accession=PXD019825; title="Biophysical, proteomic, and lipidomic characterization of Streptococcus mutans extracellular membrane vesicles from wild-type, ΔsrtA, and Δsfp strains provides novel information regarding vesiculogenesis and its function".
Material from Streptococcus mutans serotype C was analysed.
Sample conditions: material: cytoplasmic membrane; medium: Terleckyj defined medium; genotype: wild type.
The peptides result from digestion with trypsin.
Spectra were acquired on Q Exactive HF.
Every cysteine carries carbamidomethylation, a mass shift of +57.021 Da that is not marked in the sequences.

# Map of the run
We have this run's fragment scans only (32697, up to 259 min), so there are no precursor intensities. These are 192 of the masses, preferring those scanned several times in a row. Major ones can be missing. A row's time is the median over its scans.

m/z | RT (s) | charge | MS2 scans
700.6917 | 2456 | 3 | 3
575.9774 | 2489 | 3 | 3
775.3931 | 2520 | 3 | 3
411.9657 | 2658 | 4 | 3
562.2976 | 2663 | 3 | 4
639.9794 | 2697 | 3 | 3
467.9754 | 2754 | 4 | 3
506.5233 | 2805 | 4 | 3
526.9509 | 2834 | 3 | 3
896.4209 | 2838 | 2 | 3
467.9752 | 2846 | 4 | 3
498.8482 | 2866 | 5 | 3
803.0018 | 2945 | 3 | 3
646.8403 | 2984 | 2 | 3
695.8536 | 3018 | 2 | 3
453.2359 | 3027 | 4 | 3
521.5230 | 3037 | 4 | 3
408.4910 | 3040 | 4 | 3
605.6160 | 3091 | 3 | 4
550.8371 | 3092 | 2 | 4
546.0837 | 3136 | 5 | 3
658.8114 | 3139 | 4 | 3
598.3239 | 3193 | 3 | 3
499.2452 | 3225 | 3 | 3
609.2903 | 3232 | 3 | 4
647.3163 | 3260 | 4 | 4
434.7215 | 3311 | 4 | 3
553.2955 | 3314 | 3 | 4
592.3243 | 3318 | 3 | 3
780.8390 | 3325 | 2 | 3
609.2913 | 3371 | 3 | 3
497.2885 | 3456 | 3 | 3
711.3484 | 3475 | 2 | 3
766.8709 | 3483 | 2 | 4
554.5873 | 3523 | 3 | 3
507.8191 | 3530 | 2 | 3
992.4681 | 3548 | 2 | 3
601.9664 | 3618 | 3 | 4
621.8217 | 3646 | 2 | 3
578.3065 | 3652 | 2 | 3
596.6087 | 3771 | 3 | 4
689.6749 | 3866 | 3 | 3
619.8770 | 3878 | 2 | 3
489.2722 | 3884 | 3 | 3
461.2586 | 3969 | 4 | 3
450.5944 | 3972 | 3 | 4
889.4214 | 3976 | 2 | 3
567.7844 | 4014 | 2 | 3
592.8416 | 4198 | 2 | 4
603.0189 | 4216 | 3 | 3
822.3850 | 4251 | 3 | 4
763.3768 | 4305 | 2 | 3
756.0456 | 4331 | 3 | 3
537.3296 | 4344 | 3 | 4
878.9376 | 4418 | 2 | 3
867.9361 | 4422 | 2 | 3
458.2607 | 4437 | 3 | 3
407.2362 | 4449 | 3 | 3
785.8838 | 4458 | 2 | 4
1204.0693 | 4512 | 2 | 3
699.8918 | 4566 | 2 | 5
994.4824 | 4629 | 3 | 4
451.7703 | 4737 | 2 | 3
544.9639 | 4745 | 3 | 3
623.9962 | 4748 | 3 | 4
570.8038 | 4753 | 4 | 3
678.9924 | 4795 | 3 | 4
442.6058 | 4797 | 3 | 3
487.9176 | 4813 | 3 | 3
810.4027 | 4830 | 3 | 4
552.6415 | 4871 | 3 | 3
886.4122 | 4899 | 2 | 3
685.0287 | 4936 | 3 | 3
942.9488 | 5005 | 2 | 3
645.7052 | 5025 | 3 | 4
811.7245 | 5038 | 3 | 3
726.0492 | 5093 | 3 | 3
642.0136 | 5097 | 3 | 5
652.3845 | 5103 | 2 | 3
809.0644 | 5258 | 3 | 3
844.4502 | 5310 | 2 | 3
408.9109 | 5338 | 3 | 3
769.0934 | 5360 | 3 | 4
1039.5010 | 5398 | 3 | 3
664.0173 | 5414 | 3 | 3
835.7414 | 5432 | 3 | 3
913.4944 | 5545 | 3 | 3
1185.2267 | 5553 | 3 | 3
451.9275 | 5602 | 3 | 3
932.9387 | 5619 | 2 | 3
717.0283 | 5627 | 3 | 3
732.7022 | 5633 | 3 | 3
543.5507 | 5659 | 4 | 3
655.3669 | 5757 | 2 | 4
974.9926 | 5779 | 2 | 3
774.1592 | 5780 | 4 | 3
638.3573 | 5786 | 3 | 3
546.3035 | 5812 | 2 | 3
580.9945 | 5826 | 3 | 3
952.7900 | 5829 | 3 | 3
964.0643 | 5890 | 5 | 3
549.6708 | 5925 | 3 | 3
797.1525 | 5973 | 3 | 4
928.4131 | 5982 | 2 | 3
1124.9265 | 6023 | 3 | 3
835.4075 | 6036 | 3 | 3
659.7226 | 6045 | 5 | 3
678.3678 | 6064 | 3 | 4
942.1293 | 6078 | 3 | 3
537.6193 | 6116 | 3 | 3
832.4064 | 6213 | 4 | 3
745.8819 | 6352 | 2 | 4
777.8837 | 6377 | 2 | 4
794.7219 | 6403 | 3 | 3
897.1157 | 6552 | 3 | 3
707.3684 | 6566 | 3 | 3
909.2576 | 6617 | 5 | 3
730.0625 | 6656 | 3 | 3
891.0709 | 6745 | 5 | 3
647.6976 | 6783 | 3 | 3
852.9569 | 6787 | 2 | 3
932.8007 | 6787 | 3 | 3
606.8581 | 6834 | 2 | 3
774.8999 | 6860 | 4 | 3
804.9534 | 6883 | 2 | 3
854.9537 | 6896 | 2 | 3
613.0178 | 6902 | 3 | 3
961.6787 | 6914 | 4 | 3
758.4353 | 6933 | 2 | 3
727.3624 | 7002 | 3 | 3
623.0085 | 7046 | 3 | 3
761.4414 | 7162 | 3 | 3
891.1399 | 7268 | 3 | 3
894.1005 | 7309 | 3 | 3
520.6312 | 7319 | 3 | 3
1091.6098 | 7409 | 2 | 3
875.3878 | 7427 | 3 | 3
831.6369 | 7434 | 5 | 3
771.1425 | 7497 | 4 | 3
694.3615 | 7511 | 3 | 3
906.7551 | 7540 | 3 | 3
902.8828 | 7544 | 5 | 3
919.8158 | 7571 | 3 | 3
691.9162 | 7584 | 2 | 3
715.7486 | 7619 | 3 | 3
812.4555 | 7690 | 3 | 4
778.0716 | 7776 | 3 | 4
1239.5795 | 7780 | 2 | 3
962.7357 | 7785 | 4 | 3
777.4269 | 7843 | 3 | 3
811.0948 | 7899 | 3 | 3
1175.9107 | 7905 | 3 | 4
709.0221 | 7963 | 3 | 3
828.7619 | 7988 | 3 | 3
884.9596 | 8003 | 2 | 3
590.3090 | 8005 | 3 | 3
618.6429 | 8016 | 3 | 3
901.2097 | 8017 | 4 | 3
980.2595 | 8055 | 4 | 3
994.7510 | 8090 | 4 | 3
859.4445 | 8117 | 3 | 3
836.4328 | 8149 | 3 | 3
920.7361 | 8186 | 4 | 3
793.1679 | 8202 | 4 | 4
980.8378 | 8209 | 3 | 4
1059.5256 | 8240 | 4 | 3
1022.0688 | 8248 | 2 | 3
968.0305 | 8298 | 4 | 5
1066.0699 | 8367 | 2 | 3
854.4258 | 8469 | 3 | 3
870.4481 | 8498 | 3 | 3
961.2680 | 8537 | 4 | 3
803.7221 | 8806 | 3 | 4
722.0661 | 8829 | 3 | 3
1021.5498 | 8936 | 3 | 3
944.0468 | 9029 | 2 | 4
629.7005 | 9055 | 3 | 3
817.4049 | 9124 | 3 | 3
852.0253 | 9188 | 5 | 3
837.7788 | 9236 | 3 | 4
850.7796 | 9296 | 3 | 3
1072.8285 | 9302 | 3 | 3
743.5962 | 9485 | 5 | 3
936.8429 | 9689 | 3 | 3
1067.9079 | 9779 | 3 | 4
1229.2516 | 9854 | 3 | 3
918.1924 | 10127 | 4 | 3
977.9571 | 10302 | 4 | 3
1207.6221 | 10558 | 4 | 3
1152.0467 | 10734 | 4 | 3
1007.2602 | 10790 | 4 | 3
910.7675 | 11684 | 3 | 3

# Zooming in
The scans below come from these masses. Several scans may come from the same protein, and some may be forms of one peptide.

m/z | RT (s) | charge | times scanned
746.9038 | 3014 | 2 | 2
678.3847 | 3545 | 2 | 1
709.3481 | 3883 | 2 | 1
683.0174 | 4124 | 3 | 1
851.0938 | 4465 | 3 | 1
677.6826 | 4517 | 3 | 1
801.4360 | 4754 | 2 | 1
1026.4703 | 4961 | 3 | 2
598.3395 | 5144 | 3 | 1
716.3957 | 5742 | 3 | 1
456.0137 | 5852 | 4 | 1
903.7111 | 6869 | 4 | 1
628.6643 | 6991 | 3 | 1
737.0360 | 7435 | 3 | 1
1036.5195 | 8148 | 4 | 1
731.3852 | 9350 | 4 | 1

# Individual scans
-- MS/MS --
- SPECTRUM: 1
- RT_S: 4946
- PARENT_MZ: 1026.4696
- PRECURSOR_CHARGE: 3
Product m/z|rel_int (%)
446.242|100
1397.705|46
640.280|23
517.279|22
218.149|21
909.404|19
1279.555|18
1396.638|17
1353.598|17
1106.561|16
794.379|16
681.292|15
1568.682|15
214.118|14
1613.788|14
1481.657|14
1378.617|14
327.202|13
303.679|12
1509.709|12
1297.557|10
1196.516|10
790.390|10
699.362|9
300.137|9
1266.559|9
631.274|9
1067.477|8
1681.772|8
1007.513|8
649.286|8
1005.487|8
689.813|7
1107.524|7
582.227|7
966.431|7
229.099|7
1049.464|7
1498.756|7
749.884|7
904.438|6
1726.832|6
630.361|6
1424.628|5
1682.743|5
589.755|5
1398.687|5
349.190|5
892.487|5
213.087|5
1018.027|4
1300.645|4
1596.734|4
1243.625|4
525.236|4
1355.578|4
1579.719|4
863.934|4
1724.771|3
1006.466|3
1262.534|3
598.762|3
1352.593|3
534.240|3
Annotated peaks: -
Putative IDs: unidentified
Seems to contain ions of: VNIIDTPGHVDFTIEVQR [z=2] - 214.118 b2 | 327.202 b3 | 892.487 y7 | 1007.513 y8 | 1498.756 y13 | 1613.788 y14

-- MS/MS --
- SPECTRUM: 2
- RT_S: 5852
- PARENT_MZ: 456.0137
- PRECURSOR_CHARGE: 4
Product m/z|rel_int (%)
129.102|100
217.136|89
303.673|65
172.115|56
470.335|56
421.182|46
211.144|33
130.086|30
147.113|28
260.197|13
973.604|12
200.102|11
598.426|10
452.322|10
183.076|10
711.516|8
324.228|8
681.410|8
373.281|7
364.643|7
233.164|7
Annotated peaks: 129.102 y1-H2O | 130.086 y1-NH3 | 147.113 y1 | 200.102 internal AQ | 211.144 internal PL | 217.136 a2 | 260.197 y2 | 324.228 internal PLL | 373.281 y3 | 452.322 y4-H2O | 470.335 y4 | 598.426 y5 | 711.516 y6 | 973.604 y8
Putative IDs:
* MIAQEFKDFLKPLLK: 99%
From: CBS domain-containing protein (IGS65_000205, A0AAX1K2S9)

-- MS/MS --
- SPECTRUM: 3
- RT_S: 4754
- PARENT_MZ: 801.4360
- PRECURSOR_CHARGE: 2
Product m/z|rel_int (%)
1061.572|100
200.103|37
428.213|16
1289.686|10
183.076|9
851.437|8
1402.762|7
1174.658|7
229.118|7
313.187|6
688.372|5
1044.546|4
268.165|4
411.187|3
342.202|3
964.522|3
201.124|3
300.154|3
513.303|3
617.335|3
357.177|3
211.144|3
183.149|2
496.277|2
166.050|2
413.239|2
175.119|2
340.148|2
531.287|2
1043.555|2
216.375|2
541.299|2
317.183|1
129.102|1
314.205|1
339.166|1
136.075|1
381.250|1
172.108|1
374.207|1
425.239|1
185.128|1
Annotated peaks: 136.075 Y immonium | 172.108 a2 | 175.119 y1 | 183.076 b2-NH3 | 183.149 internal IP-CO | 200.103 b2 | 201.124 internal ID-CO | 211.144 internal IP | 229.118 internal ID | 313.187 b3 | 342.202 internal IDI | 357.177 internal QID | 374.207 internal PIY | 411.187 b4-NH3 | 428.213 b4 | 513.303 a5 | 531.287 y9^2+ | 541.299 b5 | 617.335 y5 | 688.372 y6 | 851.437 y7 | 964.522 y8 | 1043.555 y9-H2O | 1044.546 y9-NH3 | 1061.572 y9 | 1174.658 y10 | 1289.686 y11 | 1402.762 y12
Putative IDs:
* AQIDIPIYANTNLR: 99%
From: Mechanosensitive ion channel family protein (IGS65_008080, A0AAX1K2B6)

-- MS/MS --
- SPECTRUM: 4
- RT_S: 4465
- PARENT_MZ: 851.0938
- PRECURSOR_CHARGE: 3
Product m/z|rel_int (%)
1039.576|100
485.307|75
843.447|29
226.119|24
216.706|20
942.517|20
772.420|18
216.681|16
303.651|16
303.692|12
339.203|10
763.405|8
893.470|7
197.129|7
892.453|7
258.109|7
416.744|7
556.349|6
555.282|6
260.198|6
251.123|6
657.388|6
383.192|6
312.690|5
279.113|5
Annotated peaks: 197.129 internal PV | 226.119 internal PQ | 251.123 a2 | 258.109 internal EQ | 260.198 y2 | 279.113 b2 | 339.203 internal PQI | 383.192 internal PVAD | 485.307 y4 | 556.349 y5 | 657.388 y6 | 763.405 b7 | 772.420 y7 | 843.447 y8 | 892.453 b8 | 942.517 y9 | 1039.576 y10
Putative IDs:
* MFKGVTVEQANCFPVADTAPQIK: 99%
From: DinB-like domain-containing protein (SMU_1615c, Q8DSY9)

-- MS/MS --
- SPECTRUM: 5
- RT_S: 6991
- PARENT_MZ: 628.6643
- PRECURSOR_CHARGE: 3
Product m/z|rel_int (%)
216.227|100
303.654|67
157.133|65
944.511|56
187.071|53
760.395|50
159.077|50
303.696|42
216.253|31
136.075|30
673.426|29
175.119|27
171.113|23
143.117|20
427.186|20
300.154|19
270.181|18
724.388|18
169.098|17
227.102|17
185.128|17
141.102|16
Annotated peaks: 159.077 a2 | 187.071 b2 | 300.154 b3 | 427.186 internal PAEE | 760.395 y6 | 944.511 y8
Putative IDs:
* DALTPAEELAIFIDTHK: 90%
From: CBS domain-containing protein (IGS65_000205, A0AAX1K2S9)

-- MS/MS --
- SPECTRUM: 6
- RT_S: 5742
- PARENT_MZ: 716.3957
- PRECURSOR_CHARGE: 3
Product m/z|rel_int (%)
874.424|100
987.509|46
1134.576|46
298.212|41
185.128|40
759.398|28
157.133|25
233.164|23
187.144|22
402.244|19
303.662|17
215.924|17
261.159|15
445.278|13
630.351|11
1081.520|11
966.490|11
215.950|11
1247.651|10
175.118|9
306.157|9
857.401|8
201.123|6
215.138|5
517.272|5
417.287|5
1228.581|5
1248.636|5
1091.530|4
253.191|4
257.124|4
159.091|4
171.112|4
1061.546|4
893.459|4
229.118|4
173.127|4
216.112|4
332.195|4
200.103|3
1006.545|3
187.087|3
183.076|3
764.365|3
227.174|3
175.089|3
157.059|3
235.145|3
Annotated peaks: -
Putative IDs: no peptide assigned
Seems to contain ions of: AIIFIDEIDAVGR [z=2] - 175.118 y1 | 185.128 b2 | 298.212 b3 | 402.244 y4 | 445.278 b4 | 517.272 y5 | 759.398 y7 | 874.424 y8 | 987.509 y9 | 1134.576 y10

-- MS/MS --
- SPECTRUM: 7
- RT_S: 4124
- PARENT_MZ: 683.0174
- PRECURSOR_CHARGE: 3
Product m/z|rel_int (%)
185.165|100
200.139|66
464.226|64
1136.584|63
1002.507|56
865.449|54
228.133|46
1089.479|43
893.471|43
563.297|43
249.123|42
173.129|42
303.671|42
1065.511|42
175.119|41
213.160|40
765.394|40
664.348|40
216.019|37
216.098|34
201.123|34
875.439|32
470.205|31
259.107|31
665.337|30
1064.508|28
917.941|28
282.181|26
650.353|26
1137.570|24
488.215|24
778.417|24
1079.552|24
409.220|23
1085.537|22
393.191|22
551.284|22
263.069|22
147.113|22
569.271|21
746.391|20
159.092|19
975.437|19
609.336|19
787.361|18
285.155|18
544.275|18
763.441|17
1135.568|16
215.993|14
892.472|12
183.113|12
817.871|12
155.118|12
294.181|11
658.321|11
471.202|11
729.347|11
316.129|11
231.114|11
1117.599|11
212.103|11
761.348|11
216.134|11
Annotated peaks: 175.119 y1 | 185.165 a2 | 213.160 b2 | 282.181 b3-H2O | 409.220 y3 | 729.347 y14-CH4SO^2+ | 761.348 y14^2+ | 778.417 y7 | 817.871 y15^2+ | 865.449 y8 | 917.941 y17^2+ | 1002.507 y9
Putative IDs:
* LVSIIDDAAM(+15.99)HSGQAIYAR: 90%
From: DinB-like domain-containing protein (SMU_1615c, Q8DSY9)
Probable co-eluting peptide: TNM(+15.99)DEFAMGGSTENSYFK [z=3] - 147.113 y1 | 216.098 b2 | 294.181 y2 | 544.275 y4 | 658.321 y5 | 787.361 y6 | 975.437 y8 | 1089.479 y10

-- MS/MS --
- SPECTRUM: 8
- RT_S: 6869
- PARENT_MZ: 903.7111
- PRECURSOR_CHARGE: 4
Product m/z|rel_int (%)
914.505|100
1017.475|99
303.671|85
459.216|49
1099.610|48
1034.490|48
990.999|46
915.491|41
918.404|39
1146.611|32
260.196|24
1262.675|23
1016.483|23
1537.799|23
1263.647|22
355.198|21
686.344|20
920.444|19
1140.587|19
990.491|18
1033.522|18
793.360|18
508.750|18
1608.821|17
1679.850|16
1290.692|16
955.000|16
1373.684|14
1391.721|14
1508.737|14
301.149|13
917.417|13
Annotated peaks: 260.196 y2 | 301.149 internal ATQ | 355.198 internal PTVG | 459.216 b8-H2O^2+ | 508.750 b9-H2O^2+ | 686.344 b13-NH3^2+ | 914.505 y7 | 917.417 b8-H2O | 918.404 b8-NH3 | 955.000 y16^2+ | 1016.483 b9-H2O | 1017.475 b9-NH3 | 1034.490 b9 | 1099.610 y9 | 1262.675 y10 | 1373.684 y11-NH3 | 1537.799 y12 | 1608.821 y13 | 1679.850 y14
Putative IDs:
* QLANNQHEVPTVGMIATQAAFQYGKPWLEELK: 90%
From: cysteine-S-conjugate beta-lyase (IGS65_000395, A0AAX1K2K0)

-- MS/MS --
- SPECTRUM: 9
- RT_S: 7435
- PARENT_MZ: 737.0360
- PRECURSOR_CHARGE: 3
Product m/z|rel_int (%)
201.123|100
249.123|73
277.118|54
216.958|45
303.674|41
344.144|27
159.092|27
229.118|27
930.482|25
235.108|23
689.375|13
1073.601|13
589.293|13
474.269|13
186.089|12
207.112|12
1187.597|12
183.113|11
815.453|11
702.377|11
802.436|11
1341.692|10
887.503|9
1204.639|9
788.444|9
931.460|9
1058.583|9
Annotated peaks: 249.123 a2 | 277.118 b2 | 474.269 y4 | 589.293 y5 | 702.377 y6 | 815.453 y7 | 930.482 y8 | 1058.583 y9
Putative IDs:
* FEIDFEQLEKDIIDNNVK: 90%
From: cysteine-S-conjugate beta-lyase (IGS65_000395, A0AAX1K2K0)

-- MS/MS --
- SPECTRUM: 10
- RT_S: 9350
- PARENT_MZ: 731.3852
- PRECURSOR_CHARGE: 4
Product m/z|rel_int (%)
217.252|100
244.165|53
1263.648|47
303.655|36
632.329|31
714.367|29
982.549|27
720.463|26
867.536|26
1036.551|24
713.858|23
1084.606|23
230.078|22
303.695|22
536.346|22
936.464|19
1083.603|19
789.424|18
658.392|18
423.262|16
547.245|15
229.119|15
Annotated peaks: 229.119 internal LD | 230.078 internal ND | 423.262 y3 | 536.346 y4 | 632.329 b11^2+ | 713.858 b12^2+ | 720.463 y6 | 867.536 y7 | 936.464 b8 | 982.549 y8 | 1083.603 y9 | 1084.606 y9 13C | 1263.648 b11
Putative IDs:
* IKVDHLDDVLDYLNDATDFAILYLK: 90%
From: DinB-like domain-containing protein (SMU_1615c, Q8DSY9)

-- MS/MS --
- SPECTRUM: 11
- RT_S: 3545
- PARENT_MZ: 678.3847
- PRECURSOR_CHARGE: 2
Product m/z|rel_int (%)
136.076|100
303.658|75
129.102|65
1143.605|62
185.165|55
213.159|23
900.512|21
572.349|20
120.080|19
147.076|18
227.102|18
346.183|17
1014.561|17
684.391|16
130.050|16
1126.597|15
Annotated peaks: 185.165 a2 | 213.159 b2 | 346.183 y3 | 572.349 y5 | 900.512 y8 | 1014.561 y9 | 1126.597 y10-NH3 | 1143.605 y10
Putative IDs:
* LVENSLQIINGR: 90%
From: cysteine-S-conjugate beta-lyase (IGS65_000395, A0AAX1K2K0)

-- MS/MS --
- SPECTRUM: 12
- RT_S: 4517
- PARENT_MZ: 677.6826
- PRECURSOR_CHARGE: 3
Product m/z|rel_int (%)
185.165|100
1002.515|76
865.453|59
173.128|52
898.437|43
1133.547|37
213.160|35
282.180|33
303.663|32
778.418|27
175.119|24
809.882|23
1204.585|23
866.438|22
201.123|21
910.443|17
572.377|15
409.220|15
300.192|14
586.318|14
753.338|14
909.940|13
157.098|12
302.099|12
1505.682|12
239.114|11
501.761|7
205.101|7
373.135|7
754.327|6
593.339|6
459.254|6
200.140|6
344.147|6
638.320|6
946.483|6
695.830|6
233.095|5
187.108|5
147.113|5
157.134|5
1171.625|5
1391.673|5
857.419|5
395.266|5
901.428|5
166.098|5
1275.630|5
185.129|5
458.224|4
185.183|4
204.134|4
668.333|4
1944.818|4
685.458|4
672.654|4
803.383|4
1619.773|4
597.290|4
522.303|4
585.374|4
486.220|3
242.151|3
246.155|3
Against scan 7, this peptide measures about 16.00 Da lighter. The peaks in common include that scan's b2, y1, y3, y7, y8 and y9. Shifted by that mass, divided by the ion's charge: scan 7's y14^2+ to 753.338, y15^2+ to 809.882, y17^2+ to 909.940.
Annotated peaks: 157.134 internal AI-CO | 173.128 internal SI-CO | 175.119 y1 | 185.129 internal AI | 185.165 a2 | 187.108 internal VS | 201.123 internal SI | 213.160 b2 | 246.155 y2 | 282.180 b3-H2O | 300.192 b3 | 302.099 internal DDA | 344.147 internal IDD | 373.135 internal DDAA | 395.266 b4-H2O | 409.220 y3 | 501.761 y9^2+ | 522.303 y4 | 593.339 y5 | 638.320 y12^2+ | 695.830 y13^2+ | 753.338 y14^2+ | 778.418 y7 | 809.882 y15^2+ | 857.419 y16-H2O^2+ | 865.453 y8 | 866.438 y16^2+ | 901.428 y17-NH3^2+ | 909.940 y17^2+ | 910.443 y17^2+ 13C | 1002.515 y9 | 1133.547 y10 | 1204.585 y11 | 1275.630 y12 | 1505.682 y14
Putative IDs:
* LVSIIDDAAMHSGQAIYAR: 99%
From: DinB-like domain-containing protein (SMU_1615c, Q8DSY9)

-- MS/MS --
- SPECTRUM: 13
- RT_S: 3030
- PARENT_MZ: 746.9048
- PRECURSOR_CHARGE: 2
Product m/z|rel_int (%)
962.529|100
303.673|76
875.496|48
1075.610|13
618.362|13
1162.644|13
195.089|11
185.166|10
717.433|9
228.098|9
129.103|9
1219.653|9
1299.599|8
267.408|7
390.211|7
Annotated peaks: 618.362 y6 | 717.433 y7 | 875.496 y9 | 962.529 y10 | 1075.610 y11 | 1162.644 y12 | 1219.653 y13
Putative IDs:
* ATTGSISGTVSSVGIR: 90%
From: Mechanosensitive ion channel family protein (IGS65_008080, A0AAX1K2B6)

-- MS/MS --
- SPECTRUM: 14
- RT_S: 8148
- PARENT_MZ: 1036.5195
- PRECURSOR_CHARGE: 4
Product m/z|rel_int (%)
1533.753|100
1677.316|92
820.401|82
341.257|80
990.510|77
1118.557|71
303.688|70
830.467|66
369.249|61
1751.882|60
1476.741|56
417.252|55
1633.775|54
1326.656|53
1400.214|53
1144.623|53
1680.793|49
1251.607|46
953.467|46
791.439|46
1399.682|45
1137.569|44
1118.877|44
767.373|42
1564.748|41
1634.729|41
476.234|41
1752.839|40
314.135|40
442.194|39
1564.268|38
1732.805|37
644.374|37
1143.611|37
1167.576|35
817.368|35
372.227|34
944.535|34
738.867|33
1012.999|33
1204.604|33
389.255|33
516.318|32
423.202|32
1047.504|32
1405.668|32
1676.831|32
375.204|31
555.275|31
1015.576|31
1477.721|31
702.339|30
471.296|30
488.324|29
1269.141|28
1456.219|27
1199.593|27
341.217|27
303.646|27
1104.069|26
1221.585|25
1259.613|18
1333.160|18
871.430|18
Annotated peaks: 314.135 internal PES | 369.249 b4 | 375.204 internal VFQ | 423.202 internal FQF | 442.194 internal PESQ | 476.234 y4 | 488.324 a5 | 516.318 b5 | 555.275 internal PESQL | 644.374 b6 | 702.339 internal PESQLF | 738.867 y13^2+ | 767.373 y14^2+ | 791.439 b7 | 820.401 y7 | 990.510 y9 | 1104.069 y20^2+ | 1137.569 y10 | 1251.607 y11 | 1399.682 y25^2+ | 1456.219 y26^2+ | 1476.741 y13 | 1533.753 y14 | 1676.831 y30^2+ | 1680.793 y15 | 1751.882 y16
Putative IDs:
* VGLVFQFPESQLFDETVLKDVAFGPQNFGISKEEAEK: 90%
From: Energy-coupling factor transporter ATP-binding protein EcfA2 (ecfA2, Q8DRS0)

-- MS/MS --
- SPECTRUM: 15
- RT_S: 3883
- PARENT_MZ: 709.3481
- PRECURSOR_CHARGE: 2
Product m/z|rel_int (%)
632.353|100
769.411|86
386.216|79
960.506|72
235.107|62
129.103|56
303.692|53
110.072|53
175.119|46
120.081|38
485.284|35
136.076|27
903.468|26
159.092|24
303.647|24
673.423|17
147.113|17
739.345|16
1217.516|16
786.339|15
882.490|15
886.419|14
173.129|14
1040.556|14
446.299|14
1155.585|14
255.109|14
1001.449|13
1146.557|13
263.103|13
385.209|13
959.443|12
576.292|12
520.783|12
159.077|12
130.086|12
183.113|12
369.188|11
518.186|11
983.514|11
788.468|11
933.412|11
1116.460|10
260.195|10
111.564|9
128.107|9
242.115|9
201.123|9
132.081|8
Annotated peaks: 110.072 H immonium | 120.081 F immonium | 159.077 internal GT | 175.119 y1 | 235.107 a2 | 263.103 b2 | 369.188 y3-NH3 | 385.209 y6^2+ | 386.216 y3 | 485.284 y4 | 518.186 b5-H2O | 520.783 y9^2+ | 632.353 y5 | 769.411 y6 | 786.339 b7 | 882.490 y7 | 933.412 b8 | 1040.556 y9 | 1155.585 y10
Putative IDs:
* DFDGTLHFVPNR: 99%
From: Mechanosensitive ion channel family protein (IGS65_008080, A0AAX1K2B6)

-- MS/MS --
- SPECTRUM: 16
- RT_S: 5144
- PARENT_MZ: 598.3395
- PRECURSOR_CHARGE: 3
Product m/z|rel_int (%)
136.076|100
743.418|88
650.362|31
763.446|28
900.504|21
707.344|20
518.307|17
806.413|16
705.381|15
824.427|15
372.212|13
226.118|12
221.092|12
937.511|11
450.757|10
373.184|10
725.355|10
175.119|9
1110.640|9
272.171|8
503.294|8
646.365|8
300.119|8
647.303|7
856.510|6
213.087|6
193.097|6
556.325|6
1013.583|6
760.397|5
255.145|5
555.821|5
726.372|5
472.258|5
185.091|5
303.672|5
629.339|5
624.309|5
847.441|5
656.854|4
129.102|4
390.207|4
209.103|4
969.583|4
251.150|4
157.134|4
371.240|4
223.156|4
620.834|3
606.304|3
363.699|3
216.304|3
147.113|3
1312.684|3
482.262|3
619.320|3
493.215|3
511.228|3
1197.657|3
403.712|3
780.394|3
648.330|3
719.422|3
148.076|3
Annotated peaks: 175.119 y1 | 209.103 b2 | 226.118 internal PQ | 255.145 y2-NH3 | 272.171 y2 | 363.699 y6-NH3^2+ | 371.240 y3 | 372.212 y6^2+ | 373.184 internal PQF | 403.712 b8-H2O^2+ | 472.258 internal PQFV | 493.215 b5-H2O | 511.228 b5 | 518.307 y4 | 606.304 b6-H2O | 624.309 b6 | 629.339 y5-NH3 | 646.365 y5 | 707.344 b7-H2O | 725.355 b7 | 743.418 y6 | 806.413 b8-H2O | 824.427 b8 | 856.510 y7 | 937.511 b9 | 969.583 y8
Putative IDs:
* AHNSTLTVLIPQFVPR: 99%
From: APC family permease (IGS65_007290, A0AAX1K164)
Probable co-eluting peptide: YGYPDSPLHIFINTR [z=3] - 221.092 b2 | 390.207 y3 | 503.294 y4 | 650.362 y5 | 763.446 y6 | 900.504 y7 | 1013.583 y8 | 1110.640 y9

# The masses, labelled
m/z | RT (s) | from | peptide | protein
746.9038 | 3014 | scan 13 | ATTGSISGTVSSVGIR | Mechanosensitive ion channel family protein (A0AAX1K2B6)
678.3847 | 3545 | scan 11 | LVENSLQIINGR | cysteine-S-conjugate beta-lyase (A0AAX1K2K0)
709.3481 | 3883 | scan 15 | DFDGTLHFVPNR | Mechanosensitive ion channel family protein (A0AAX1K2B6)
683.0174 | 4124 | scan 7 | LVSIIDDAAM(+15.99)HSGQAIYAR | DinB-like domain-containing protein (Q8DSY9)
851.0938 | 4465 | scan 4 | MFKGVTVEQANCFPVADTAPQIK | DinB-like domain-containing protein (Q8DSY9)
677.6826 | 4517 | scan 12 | LVSIIDDAAMHSGQAIYAR | DinB-like domain-containing protein (Q8DSY9)
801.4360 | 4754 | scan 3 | AQIDIPIYANTNLR | Mechanosensitive ion channel family protein (A0AAX1K2B6)
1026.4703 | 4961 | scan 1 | unknown | -
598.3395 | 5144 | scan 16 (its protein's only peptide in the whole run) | AHNSTLTVLIPQFVPR | APC family permease (A0AAX1K164) (rests on one peptide)
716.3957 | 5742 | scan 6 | unknown | -
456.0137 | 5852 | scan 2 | MIAQEFKDFLKPLLK | CBS domain-containing protein (A0AAX1K2S9)
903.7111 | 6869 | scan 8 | QLANNQHEVPTVGMIATQAAFQYGKPWLEELK | cysteine-S-conjugate beta-lyase (A0AAX1K2K0)
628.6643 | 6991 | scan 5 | DALTPAEELAIFIDTHK | CBS domain-containing protein (A0AAX1K2S9)
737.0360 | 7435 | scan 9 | FEIDFEQLEKDIIDNNVK | cysteine-S-conjugate beta-lyase (A0AAX1K2K0)
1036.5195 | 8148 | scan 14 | VGLVFQFPESQLFDETVLKDVAFGPQNFGISKEEAEK | ecfA2
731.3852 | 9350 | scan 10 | IKVDHLDDVLDYLNDATDFAILYLK | DinB-like domain-containing protein (Q8DSY9)

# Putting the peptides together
- Scans 2 and 5: 2 peptides of CBS domain-containing protein (IGS65_000205, A0AAX1K2S9). These scans cover residues 1-32 of its 153 residues.
- Scans 3, 13 and 15: 3 peptides of Mechanosensitive ion channel family protein (IGS65_008080, A0AAX1K2B6). These scans cover residues 141-156, 162-173 and 188-201 of its 285 residues.
- Scans 4, 7, 10 and 12: 3 peptides of DinB-like domain-containing protein (SMU_1615c, Q8DSY9). These scans cover residues 21-43, 100-124 and 149-167 of its 174 residues.
- Scans 8, 9 and 11: 3 peptides of cysteine-S-conjugate beta-lyase (IGS65_000395, A0AAX1K2K0). These scans cover residues 133-162 and 261-292 of its 387 residues.